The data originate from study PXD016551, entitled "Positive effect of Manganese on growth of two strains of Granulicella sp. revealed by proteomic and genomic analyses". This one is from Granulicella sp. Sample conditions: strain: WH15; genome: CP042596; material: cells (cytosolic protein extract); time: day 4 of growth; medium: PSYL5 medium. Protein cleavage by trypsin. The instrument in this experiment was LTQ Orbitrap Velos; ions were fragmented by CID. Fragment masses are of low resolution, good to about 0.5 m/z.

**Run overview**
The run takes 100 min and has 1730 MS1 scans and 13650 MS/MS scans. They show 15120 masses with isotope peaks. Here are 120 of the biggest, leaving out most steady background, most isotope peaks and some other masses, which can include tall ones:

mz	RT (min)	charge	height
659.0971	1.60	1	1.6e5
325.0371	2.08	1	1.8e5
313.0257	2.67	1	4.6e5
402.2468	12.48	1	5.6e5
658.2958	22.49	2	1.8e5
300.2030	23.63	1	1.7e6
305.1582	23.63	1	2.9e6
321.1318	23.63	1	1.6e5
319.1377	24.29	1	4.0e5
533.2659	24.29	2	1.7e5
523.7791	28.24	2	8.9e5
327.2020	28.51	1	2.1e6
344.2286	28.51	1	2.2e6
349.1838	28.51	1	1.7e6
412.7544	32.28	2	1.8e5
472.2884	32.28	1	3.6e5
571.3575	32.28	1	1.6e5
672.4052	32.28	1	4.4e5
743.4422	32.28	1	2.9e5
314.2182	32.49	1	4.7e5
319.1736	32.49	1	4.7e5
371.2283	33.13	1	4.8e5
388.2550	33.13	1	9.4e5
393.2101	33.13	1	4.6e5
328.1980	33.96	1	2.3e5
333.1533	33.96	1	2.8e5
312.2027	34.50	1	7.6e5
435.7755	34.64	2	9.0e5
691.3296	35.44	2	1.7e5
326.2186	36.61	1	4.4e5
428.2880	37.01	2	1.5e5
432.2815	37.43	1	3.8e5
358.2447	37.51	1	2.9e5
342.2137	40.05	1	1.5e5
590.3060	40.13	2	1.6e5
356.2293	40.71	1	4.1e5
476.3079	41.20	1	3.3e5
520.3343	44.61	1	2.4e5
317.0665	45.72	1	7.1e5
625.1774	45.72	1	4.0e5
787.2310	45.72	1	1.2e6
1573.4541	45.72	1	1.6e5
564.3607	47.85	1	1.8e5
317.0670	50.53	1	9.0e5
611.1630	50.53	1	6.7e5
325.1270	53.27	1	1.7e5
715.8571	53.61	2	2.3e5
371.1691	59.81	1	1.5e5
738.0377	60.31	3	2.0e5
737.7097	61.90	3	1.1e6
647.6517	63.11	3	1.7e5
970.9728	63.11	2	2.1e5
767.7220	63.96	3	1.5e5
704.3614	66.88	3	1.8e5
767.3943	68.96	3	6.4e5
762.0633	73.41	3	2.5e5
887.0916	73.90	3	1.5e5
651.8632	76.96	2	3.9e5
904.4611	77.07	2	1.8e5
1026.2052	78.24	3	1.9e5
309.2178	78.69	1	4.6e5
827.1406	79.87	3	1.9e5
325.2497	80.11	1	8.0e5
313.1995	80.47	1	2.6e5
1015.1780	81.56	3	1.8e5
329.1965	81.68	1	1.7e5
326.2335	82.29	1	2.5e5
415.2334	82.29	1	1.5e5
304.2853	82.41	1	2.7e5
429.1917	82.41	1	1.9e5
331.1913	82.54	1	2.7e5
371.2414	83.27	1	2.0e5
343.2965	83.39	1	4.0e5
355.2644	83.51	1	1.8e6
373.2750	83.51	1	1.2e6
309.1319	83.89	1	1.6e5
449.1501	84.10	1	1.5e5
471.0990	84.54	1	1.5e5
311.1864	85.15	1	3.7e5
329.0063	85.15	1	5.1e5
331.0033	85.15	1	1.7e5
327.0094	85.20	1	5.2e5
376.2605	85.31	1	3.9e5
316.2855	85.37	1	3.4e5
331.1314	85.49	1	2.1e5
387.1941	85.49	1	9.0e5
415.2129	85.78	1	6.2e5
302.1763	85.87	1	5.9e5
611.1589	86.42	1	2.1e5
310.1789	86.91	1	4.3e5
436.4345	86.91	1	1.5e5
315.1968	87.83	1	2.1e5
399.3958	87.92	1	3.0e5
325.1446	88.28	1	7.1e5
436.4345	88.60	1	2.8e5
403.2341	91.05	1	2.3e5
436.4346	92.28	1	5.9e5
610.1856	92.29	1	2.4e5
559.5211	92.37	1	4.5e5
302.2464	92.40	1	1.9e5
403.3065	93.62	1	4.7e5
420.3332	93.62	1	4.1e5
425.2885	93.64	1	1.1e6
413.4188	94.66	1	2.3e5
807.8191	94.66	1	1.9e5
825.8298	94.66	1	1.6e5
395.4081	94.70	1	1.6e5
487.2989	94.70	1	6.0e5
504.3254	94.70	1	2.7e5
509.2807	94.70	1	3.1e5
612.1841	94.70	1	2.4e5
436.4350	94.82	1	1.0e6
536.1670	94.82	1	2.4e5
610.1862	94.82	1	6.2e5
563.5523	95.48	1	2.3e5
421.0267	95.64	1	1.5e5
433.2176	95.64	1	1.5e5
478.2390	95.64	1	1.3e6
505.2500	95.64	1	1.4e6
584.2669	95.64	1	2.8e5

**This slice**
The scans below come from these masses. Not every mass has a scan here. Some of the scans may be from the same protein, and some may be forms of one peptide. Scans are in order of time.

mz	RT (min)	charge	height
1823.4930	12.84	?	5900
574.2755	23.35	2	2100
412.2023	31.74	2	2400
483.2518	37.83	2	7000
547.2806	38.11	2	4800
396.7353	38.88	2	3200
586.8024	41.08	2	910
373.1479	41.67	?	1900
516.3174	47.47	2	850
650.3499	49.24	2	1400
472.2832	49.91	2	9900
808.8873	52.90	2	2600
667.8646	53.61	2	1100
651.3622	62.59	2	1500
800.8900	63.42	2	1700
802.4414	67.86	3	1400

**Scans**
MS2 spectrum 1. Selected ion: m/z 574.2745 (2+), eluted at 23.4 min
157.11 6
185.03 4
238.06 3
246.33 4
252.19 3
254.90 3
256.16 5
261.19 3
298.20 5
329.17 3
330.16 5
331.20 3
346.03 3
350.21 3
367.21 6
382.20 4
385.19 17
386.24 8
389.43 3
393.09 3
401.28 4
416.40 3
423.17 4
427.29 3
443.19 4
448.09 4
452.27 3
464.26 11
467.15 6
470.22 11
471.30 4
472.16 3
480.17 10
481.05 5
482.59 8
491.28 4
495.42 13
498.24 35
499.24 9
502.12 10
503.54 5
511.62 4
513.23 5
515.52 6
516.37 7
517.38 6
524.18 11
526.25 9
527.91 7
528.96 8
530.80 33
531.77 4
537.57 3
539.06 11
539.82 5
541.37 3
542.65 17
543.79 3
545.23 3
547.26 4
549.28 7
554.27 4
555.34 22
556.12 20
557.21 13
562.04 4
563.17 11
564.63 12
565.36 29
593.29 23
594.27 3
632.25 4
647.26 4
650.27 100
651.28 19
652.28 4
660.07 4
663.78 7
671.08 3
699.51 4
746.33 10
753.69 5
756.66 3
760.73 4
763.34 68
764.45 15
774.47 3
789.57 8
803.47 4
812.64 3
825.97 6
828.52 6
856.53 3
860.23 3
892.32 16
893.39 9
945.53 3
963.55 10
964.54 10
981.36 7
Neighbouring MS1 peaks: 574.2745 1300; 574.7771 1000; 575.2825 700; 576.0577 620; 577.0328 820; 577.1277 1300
Top hit: SPAEIGEAM[Oxidation]AR
Confidence in the match: 0.99
Peak annotations: 185.03 = b2, 238.06 = b3-H2O, 256.16 = b3, 367.21 = b4-H2O, 385.19 = b4, 464.26 = y4, 480.17 = b5-H2O, 498.24 = b5, 499.24 = b5 iso1, 530.80 = y10 2+, 555.34 = b6, 565.36 = precursor-H2O 2+, 593.29 = y5, 594.27 = y5 iso1, 632.25 = y6-H2O, 650.27 = y6, 651.28 = y6 iso1, 746.33 = y7-NH3, 763.34 = y7, 764.45 = y7 iso1, 892.32 = y8, 893.39 = y8 iso1, 963.55 = y9

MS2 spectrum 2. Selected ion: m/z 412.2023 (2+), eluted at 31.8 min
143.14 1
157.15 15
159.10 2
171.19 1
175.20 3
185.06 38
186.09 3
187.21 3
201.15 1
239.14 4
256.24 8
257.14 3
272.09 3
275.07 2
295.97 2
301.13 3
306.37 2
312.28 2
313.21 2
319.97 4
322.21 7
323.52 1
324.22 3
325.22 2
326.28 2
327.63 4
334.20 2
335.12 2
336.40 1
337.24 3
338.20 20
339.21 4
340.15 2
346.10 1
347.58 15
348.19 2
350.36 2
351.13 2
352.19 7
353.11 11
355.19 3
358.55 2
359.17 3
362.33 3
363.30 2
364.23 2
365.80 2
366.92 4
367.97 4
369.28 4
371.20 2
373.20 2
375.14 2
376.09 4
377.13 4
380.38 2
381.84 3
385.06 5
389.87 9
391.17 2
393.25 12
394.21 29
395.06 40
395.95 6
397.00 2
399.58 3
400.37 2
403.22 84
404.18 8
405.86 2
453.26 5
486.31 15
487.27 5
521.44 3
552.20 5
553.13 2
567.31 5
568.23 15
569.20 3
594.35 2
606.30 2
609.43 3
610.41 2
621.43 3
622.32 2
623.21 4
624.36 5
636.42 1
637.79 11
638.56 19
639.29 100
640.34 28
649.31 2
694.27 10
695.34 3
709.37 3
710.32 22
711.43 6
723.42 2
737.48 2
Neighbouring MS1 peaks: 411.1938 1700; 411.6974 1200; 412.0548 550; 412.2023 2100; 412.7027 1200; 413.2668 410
Top hit: LASDDFR
Confidence in the match: 0.45
Peak annotations: 157.15 = a2 or y1-H2O, 175.20 = y1, 185.06 = b2, 272.09 = b3, 322.21 = y2, 369.28 = b4-H2O, 403.22 = precursor-H2O 2+, 552.20 = y4, 553.13 = y4 iso1, 639.29 = y5, 640.34 = y5 iso1, 710.32 = y6, 711.43 = y6 iso1

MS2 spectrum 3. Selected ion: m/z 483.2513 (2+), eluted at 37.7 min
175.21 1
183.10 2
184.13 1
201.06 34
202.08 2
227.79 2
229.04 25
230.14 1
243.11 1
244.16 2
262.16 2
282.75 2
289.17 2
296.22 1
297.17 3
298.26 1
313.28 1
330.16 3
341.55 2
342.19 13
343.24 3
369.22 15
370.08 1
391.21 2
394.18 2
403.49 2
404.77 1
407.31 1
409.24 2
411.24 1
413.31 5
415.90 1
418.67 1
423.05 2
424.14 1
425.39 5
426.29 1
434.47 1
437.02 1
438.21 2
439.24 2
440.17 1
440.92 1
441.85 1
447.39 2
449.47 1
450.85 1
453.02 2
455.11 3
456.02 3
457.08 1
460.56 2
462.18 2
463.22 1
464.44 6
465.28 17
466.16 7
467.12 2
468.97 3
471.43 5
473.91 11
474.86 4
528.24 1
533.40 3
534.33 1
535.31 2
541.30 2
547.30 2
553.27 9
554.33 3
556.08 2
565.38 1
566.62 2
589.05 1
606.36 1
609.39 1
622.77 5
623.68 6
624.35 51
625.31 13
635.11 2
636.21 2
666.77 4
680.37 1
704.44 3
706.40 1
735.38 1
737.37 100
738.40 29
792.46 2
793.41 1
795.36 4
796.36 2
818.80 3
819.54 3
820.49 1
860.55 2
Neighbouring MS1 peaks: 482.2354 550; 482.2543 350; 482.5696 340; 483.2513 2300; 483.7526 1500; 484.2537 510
Top hit: DIIAQYDK
Confidence in the match: 0.99
Peak annotations: 201.06 = a2, 229.04 = b2, 262.16 = y2, 342.19 = b3, 369.22 = y6 2+, 413.31 = b4, 535.31 = y4-H2O, 553.27 = y4, 554.33 = y4 iso1, 624.35 = y5, 625.31 = y5 iso1, 704.44 = b6, 737.37 = y6, 738.40 = y6 iso1, 819.54 = b7, 820.49 = b7 iso1

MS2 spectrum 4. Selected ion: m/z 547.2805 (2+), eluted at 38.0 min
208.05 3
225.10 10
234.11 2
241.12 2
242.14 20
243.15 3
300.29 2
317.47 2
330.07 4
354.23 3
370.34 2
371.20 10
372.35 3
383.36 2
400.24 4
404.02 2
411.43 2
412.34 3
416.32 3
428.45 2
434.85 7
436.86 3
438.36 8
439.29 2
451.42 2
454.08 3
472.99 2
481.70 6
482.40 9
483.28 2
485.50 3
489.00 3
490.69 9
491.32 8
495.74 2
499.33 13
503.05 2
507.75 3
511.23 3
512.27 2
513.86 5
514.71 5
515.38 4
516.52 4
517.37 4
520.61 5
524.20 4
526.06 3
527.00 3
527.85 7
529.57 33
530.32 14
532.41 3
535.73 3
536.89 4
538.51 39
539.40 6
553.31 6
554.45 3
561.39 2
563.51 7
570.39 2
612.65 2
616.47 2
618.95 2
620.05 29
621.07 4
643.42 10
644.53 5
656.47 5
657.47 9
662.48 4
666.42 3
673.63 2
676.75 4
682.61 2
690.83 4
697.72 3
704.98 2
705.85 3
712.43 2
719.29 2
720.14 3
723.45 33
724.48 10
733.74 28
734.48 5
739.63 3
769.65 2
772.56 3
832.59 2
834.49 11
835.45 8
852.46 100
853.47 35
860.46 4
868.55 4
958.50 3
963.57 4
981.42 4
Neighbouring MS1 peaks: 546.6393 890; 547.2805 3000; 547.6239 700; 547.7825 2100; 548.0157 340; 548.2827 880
Top hit: LQEGIDGFSK
Confidence in the match: 0.99
Peak annotations: 225.10 = b2-NH3, 234.11 = y2, 242.14 = b2, 354.23 = b3-NH3, 371.20 = b3, 372.35 = b3 iso1, 400.24 = a4, 438.36 = y4, 439.29 = y4 iso1, 490.69 = y9 2+, 538.51 = precursor-H2O 2+, 553.31 = y5, 554.45 = y5 iso1, 666.42 = y6, 723.45 = y7, 724.48 = y7 iso1, 834.49 = y8-H2O, 852.46 = y8, 853.47 = y8 iso1, 860.46 = b8

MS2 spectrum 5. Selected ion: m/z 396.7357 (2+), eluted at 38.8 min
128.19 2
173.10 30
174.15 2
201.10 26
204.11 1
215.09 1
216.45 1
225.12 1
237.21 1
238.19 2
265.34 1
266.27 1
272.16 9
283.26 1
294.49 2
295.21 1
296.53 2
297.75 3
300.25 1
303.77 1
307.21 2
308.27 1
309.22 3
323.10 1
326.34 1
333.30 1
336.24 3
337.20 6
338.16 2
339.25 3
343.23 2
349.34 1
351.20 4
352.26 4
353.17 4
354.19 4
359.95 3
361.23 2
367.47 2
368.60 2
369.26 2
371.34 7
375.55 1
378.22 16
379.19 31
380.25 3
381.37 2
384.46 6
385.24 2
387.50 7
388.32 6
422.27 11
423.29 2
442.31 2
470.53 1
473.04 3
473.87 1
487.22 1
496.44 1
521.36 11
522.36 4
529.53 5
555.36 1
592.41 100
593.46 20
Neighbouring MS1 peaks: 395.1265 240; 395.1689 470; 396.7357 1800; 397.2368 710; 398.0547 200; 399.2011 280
Top hit: SLAVAFGK
Confidence in the match: 0.95
Peak annotations: 173.10 = a2, 201.10 = b2, 272.16 = b3, 351.20 = y3, 371.34 = b4, 422.27 = y4, 423.29 = y4 iso1, 521.36 = y5, 522.36 = y5 iso1, 592.41 = y6, 593.46 = y6 iso1

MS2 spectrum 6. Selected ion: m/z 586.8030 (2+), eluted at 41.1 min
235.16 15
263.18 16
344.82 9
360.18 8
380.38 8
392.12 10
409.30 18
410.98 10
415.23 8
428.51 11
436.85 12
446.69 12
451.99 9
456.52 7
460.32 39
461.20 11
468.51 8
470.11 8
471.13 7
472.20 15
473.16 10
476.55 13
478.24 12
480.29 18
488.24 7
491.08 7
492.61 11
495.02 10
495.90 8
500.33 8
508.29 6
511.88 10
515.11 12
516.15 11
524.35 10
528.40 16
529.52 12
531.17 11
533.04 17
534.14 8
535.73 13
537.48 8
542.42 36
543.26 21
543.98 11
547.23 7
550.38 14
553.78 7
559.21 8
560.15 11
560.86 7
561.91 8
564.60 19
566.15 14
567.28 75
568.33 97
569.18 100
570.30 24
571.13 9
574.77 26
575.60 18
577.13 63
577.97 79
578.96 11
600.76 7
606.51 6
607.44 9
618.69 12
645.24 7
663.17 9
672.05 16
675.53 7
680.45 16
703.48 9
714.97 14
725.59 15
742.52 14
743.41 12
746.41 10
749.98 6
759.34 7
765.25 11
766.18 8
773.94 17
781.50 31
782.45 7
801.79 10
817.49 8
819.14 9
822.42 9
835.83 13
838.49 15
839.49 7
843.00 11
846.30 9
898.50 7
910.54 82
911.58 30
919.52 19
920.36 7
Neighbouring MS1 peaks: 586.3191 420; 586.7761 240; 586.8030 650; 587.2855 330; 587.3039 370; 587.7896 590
Top hit: YVETLSAYAR
Confidence in the match: 0.99
Peak annotations: 235.16 = a2, 263.18 = b2, 409.30 = y3, 480.29 = y4, 550.38 = y5-NH3, 567.28 = y5, 577.97 = precursor-H2O 2+, 606.51 = b5, 675.53 = b6-H2O, 680.45 = y6, 746.41 = b7-H2O, 781.50 = y7, 782.45 = y7 iso1, 910.54 = y8, 911.58 = y8 iso1

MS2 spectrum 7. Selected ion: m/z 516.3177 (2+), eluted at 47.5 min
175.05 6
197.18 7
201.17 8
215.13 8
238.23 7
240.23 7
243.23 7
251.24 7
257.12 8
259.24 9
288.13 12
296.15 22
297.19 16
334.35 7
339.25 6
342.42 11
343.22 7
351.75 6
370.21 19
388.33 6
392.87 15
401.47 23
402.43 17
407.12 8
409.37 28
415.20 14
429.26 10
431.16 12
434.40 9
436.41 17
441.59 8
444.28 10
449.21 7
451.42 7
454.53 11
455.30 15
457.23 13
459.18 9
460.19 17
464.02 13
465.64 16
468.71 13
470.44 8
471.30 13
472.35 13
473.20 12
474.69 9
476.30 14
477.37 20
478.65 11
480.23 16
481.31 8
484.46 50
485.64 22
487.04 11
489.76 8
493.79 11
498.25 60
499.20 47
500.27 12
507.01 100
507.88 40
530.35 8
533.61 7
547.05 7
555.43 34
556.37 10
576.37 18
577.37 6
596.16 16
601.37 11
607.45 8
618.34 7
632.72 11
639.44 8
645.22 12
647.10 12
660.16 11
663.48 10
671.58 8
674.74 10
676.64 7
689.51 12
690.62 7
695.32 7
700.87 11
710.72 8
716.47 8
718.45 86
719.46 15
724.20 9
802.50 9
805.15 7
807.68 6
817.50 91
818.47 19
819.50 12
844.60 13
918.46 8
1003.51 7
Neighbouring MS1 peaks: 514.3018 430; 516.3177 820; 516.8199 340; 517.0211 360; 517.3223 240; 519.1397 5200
Top hit: ITVYAPIVR
Confidence in the match: 0.95
Peak annotations: 175.05 = y1, 197.18 = b2-H2O, 215.13 = b2, 257.12 = y2-NH3, 409.37 = y7 2+, 477.37 = b4, 484.46 = y4, 485.64 = y4 iso1, 507.01 = precursor-H2O 2+, 530.35 = b5-H2O, 555.43 = y5, 556.37 = y5 iso1, 718.45 = y6, 719.46 = y6 iso1, 817.50 = y7, 818.47 = y7 iso1

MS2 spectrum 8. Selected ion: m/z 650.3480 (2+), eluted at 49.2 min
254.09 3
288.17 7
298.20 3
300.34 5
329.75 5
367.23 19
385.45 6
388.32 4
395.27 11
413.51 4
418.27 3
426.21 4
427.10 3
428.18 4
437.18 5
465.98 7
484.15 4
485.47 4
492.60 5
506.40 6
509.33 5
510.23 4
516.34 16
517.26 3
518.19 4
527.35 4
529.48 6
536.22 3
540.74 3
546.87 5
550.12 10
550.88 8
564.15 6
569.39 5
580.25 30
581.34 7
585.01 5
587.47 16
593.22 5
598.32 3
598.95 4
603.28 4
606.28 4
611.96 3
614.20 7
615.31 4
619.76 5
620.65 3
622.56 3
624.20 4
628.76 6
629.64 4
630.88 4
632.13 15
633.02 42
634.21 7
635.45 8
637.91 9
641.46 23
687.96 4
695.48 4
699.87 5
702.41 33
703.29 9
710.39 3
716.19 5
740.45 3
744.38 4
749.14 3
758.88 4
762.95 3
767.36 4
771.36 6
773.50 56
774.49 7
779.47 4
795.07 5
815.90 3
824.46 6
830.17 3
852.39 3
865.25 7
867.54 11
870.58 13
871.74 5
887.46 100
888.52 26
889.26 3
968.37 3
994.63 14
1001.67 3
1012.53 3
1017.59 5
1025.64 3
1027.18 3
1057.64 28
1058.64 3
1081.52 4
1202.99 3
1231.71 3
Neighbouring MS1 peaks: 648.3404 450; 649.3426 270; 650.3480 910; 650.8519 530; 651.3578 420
Top hit: ELGINADAEVIR
Confidence in the match: 0.99
Peak annotations: 288.17 = y2, 395.27 = b4-H2O, 509.33 = b5-H2O, 516.34 = y4, 517.26 = y4 iso1, 527.35 = b5, 569.39 = y5-H2O, 580.25 = b6-H2O, 587.47 = y5, 598.32 = b6, 641.46 = precursor-H2O 2+, 702.41 = y6, 703.29 = y6 iso1, 767.36 = b8-NH3, 773.50 = y7, 774.49 = y7 iso1, 887.46 = y8, 888.52 = y8 iso1, 994.63 = b10-H2O, 1012.53 = b10, 1057.64 = y10, 1058.64 = y10 iso1

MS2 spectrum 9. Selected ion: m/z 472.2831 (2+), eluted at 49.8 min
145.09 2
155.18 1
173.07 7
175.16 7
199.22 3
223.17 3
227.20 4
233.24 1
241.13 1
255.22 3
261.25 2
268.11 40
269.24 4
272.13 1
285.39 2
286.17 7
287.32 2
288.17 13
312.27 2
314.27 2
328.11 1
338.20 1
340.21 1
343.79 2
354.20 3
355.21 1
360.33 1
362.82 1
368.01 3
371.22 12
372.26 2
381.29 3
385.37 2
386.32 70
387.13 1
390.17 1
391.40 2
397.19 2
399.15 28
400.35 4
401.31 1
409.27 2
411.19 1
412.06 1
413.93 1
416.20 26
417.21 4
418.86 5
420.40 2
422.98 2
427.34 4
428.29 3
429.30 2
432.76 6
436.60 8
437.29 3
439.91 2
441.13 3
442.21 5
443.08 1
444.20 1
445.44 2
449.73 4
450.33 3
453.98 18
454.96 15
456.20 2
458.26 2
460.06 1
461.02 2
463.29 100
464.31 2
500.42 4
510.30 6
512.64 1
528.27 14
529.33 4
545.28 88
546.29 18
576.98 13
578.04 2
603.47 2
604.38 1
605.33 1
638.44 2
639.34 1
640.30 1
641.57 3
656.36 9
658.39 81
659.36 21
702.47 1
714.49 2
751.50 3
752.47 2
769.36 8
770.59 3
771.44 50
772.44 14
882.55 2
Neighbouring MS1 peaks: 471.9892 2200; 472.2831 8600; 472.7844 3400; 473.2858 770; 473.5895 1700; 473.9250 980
Top hit: ATLLEQLR
Confidence in the match: 0.99
Peak annotations: 145.09 = a2, 173.07 = b2, 175.16 = y1, 268.11 = b3-H2O, 286.17 = b3, 288.17 = y2, 371.22 = a4, 381.29 = b4-H2O, 386.32 = y6 2+, 399.15 = b4, 416.20 = y3, 417.21 = y3 iso1, 436.60 = y7 2+, 463.29 = precursor-H2O 2+, 510.30 = b5-H2O, 528.27 = b5, 529.33 = b5 iso1, 545.28 = y4, 546.29 = y4 iso1, 656.36 = b6, 658.39 = y5, 659.36 = y5 iso1, 751.50 = b7-H2O, 769.36 = b7, 771.44 = y6, 772.44 = y6 iso1

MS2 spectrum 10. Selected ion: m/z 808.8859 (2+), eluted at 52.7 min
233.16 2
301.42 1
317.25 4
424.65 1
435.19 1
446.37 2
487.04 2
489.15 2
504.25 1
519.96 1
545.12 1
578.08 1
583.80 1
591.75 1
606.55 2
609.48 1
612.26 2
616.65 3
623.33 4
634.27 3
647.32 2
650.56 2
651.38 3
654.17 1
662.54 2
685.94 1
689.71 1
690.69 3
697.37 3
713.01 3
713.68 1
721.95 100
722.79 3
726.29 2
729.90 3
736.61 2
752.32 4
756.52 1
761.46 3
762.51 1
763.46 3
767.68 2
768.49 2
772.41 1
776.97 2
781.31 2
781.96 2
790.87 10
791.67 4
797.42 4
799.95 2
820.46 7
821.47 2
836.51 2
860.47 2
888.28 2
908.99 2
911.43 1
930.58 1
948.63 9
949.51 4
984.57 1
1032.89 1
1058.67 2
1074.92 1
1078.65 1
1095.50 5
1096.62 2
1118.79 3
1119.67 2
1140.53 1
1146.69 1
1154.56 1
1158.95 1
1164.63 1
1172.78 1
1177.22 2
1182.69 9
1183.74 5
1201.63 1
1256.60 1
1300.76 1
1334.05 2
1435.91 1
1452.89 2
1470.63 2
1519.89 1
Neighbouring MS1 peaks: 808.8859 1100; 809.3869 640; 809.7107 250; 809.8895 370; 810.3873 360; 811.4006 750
Top hit: SSPYSFQGM[Oxidation]GLEGLK
Confidence in the match: 0.99
Peak annotations: 317.25 = y3, 616.65 = y6, 651.38 = b6-H2O, 713.01 = y13-H2O 2+, 721.95 = y13 2+, 763.46 = y7, 797.42 = b7, 799.95 = precursor-H2O 2+, 820.46 = y8, 821.47 = y8 iso1, 948.63 = y9, 949.51 = y9 iso1, 1095.50 = y10, 1096.62 = y10 iso1, 1182.69 = y11, 1183.74 = y11 iso1, 1452.89 = b14-H2O, 1470.63 = b14

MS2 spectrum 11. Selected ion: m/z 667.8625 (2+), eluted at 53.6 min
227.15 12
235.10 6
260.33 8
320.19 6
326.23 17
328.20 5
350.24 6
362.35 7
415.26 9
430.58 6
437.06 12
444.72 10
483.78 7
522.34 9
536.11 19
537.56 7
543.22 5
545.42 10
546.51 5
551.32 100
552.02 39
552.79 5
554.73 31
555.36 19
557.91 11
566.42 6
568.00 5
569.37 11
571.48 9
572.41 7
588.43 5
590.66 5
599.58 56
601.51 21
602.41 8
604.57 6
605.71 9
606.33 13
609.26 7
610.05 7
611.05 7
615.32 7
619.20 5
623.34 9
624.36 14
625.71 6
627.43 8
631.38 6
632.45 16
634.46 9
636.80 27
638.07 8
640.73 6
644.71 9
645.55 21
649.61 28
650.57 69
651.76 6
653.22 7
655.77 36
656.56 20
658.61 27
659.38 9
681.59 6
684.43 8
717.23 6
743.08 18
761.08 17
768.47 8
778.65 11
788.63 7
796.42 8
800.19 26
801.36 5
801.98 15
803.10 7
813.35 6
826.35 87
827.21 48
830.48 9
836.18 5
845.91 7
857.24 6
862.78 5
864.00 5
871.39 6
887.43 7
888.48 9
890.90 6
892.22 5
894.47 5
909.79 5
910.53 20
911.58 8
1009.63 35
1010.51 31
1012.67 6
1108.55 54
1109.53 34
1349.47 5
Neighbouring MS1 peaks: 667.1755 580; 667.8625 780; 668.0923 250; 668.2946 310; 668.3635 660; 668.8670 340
Top hit: LLVVNDEYELK
Confidence in the match: 0.99
Peak annotations: 227.15 = b2, 260.33 = y2, 326.23 = b3, 522.34 = b5-NH3, 552.02 = y4, 554.73 = y9 2+, 796.42 = y6, 910.53 = y7, 911.58 = y7 iso1, 1009.63 = y8, 1108.55 = y9, 1109.53 = y9 iso1

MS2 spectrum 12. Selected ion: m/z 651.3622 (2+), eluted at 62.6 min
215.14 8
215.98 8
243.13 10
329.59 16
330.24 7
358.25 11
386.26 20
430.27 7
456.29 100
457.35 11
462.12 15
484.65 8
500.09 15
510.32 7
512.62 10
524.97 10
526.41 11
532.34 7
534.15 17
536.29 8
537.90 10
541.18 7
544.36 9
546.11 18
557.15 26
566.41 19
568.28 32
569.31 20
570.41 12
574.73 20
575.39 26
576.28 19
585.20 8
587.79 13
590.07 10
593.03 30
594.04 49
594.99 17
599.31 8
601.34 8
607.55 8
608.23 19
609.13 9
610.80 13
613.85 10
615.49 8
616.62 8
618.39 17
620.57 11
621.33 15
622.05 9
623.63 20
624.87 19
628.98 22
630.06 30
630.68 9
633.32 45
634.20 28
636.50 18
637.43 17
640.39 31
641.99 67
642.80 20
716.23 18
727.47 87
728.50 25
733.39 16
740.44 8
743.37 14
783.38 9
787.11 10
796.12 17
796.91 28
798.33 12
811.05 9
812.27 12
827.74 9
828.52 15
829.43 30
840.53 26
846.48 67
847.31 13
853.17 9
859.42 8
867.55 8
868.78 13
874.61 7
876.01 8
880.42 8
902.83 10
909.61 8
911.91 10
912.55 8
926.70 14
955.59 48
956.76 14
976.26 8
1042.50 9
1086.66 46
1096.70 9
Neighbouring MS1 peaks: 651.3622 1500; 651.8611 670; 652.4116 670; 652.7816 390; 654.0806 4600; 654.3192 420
Top hit: NTMDISAIPVLK
Confidence in the match: 0.99
Peak annotations: 243.13 = y2-NH3, 330.24 = b3-NH3, 456.29 = y4, 457.35 = y4 iso1, 462.12 = b4, 557.15 = b5-H2O, 575.39 = b5, 640.39 = y6, 641.99 = precursor-H2O 2+, 727.47 = y7, 728.50 = y7 iso1, 733.39 = b7, 840.53 = y8, 846.48 = b8, 847.31 = b8 iso1, 955.59 = y9, 956.76 = y9 iso1, 1042.50 = b10, 1086.66 = y10

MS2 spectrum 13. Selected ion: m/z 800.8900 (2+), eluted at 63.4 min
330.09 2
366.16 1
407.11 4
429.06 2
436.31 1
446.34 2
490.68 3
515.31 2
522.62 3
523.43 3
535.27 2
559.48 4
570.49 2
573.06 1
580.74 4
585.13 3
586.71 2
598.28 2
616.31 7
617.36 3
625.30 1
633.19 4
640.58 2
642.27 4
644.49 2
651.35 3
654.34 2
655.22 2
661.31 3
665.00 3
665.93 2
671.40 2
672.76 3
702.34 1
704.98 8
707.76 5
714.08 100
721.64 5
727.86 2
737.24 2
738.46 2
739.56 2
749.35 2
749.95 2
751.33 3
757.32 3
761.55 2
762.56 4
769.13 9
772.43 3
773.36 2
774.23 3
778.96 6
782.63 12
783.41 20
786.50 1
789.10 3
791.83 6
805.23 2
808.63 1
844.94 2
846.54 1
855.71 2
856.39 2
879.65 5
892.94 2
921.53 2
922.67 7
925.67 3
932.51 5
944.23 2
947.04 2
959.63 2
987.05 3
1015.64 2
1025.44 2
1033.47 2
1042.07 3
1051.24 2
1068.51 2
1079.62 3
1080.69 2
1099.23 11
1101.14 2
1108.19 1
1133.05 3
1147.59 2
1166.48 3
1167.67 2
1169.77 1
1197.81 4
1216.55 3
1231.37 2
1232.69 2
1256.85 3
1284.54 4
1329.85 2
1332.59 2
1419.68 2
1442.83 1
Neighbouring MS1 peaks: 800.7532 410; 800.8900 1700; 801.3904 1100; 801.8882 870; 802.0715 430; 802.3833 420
Relative to scan 10, the neutral mass is about 15.99 Da lighter. The peaks in common include scan 10's y6. Shifted by that mass, divided by the ion's charge: that scan's y9 to 932.51, y10 to 1079.62, y11 to 1166.48, y13 2+ to 714.08.
Top hit: SSPYSFQGMGLEGLK
Confidence in the match: 0.99
Peak annotations: 407.11 = a4, 559.48 = y5, 598.28 = y6-H2O, 616.31 = y6, 617.36 = y6 iso1, 651.35 = b6-H2O, 704.98 = y13-H2O 2+, 714.08 = y13 2+, 757.32 = y14 2+, 932.51 = y9, 1079.62 = y10, 1080.69 = y10 iso1, 1166.48 = y11, 1167.67 = y11 iso1, 1284.54 = b12, 1329.85 = y12

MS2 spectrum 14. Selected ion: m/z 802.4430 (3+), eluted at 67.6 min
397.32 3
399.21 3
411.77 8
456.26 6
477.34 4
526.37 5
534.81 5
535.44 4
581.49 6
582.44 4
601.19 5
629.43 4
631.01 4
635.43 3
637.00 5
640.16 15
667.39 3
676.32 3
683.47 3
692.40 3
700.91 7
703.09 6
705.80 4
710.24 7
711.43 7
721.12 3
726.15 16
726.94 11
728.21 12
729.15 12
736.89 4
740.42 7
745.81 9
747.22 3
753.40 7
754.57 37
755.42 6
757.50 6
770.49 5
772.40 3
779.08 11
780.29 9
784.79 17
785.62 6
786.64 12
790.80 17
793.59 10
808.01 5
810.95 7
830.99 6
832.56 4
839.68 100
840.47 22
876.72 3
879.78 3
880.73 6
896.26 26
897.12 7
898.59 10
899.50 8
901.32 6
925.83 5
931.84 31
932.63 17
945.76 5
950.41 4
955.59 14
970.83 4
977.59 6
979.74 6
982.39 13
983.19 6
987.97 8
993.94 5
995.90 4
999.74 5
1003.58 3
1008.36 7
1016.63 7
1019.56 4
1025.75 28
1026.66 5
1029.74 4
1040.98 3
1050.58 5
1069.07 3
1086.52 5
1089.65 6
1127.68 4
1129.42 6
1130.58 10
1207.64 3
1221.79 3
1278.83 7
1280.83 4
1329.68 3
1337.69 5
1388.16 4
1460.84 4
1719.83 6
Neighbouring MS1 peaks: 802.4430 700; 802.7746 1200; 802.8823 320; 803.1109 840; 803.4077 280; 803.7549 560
Top hit: GIGQSTAIGIGGDPIIGTTHIDALK
Confidence in the match: 0.99
Peak annotations: 526.37 = b6-H2O, 640.16 = y12 2+, 726.15 = y14 2+ or b16 2+, 754.57 = y15 2+ or b17 2+, 839.68 = y17 2+, 896.26 = y18 2+, 898.59 = y8 or b10, 931.84 = y19 2+, 955.59 = y9 or b11, 982.39 = y20 2+, 1025.75 = y21 2+, 1089.65 = y22 2+, 1127.68 = b13, 1130.58 = b24 2+, 1278.83 = y12, 1337.69 = b15

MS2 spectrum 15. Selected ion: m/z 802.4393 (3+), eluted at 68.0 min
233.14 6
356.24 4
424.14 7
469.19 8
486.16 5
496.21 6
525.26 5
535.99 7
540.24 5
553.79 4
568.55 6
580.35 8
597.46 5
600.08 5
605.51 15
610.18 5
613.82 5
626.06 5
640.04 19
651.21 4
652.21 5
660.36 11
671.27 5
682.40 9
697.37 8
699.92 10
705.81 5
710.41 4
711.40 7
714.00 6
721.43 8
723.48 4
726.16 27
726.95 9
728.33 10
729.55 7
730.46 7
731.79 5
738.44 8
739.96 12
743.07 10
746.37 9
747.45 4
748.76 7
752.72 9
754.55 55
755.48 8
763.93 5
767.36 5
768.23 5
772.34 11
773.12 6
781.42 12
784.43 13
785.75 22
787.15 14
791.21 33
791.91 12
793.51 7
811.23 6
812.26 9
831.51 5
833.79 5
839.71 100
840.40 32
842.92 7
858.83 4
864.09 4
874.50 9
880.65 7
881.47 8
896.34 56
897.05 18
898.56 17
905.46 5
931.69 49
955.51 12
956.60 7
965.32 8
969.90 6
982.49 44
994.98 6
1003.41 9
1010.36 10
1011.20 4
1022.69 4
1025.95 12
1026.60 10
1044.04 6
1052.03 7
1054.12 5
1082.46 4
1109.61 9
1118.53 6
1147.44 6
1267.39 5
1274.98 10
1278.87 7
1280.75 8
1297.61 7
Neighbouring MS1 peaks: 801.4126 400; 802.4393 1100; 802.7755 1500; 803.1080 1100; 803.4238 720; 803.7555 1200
Same precursor as scan 14 and at about the same time. Shared peaks include that scan's y12, y12 2+, y17 2+, y18 2+, y19 2+, y20 2+ and y21 2+.
Top hit: GIGQSTAIGIGGDPIIGTTHIDALK
Confidence in the match: 0.90
Peak annotations: 356.24 = b4, 640.04 = y12 2+, 660.36 = b15-H2O 2+, 697.37 = y13 2+, 710.41 = b8-H2O, 711.40 = b8-NH3, 726.16 = y14 2+ or b16 2+, 728.33 = b8, 754.55 = y15 2+ or b17 2+, 811.23 = y16 2+, 839.71 = y17 2+, 881.47 = b10-NH3 or y8-NH3, 896.34 = y18 2+, 898.56 = y8 or b10, 931.69 = y19 2+, 955.51 = y9 or b11, 982.49 = y20 2+, 1025.95 = y21 2+, 1278.87 = y12

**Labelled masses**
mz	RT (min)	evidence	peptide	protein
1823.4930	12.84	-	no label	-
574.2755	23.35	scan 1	SPAEIGEAM[Oxidation]AR	sucD
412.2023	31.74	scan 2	LASDDFR (only a guess)	-
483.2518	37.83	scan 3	DIIAQYDK	tal
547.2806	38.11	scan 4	LQEGIDGFSK	tal
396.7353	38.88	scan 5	SLAVAFGK	tal
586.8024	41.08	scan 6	YVETLSAYAR	UvrABC system protein A (A0A4Q0T105)
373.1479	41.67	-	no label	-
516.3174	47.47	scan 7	ITVYAPIVR	a variant or close relative of UvrABC system protein A (A0A4Q0T105)
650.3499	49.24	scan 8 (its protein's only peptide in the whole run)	ELGINADAEVIR	peptidylprolyl isomerase (A0A7W7ZH75) (rests on one peptide)
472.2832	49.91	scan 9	ATLLEQLR	a variant or close relative of tal
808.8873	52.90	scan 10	SSPYSFQGM[Oxidation]GLEGLK	2-keto-3-deoxy-D-arabino-heptulosonate-7-phosphate synthase I beta (A0A4Q0T8E5)
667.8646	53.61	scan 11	LLVVNDEYELK	guaB
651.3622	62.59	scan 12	NTMDISAIPVLK	2-keto-3-deoxy-D-arabino-heptulosonate-7-phosphate synthase I beta (A0A4Q0T8E5)
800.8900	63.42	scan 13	SSPYSFQGMGLEGLK	2-keto-3-deoxy-D-arabino-heptulosonate-7-phosphate synthase I beta (A0A4Q0T8E5)
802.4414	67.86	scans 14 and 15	GIGQSTAIGIGGDPIIGTTHIDALK	sucD

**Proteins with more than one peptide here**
- Scans 1, 14 and 15: 2 peptides of Succinate--CoA ligase [ADP-forming] subunit alpha (sucD, A0A7W7ZEZ4, Granulicella aggregans). These scans cover residues 174-198 and 281-291 of its 296 residues.
- Scans 3, 4, 5 and 9: 4 peptides of Transaldolase (tal, A0A7W7ZBS0, Granulicella aggregans) or of its close relatives.
- Scans 6 and 7: 2 peptides of UvrABC system protein A (GRAN_2495, A0A4Q0T105, Granulicella sibirica) or of its close relatives.
- Scans 10, 12 and 13: 2 peptides of 2-keto-3-deoxy-D-arabino-heptulosonate-7-phosphate synthase I beta (GRAN_1619, A0A4Q0T8E5, Granulicella sibirica). These scans cover residues 135-149 and 249-260 of its 339 residues.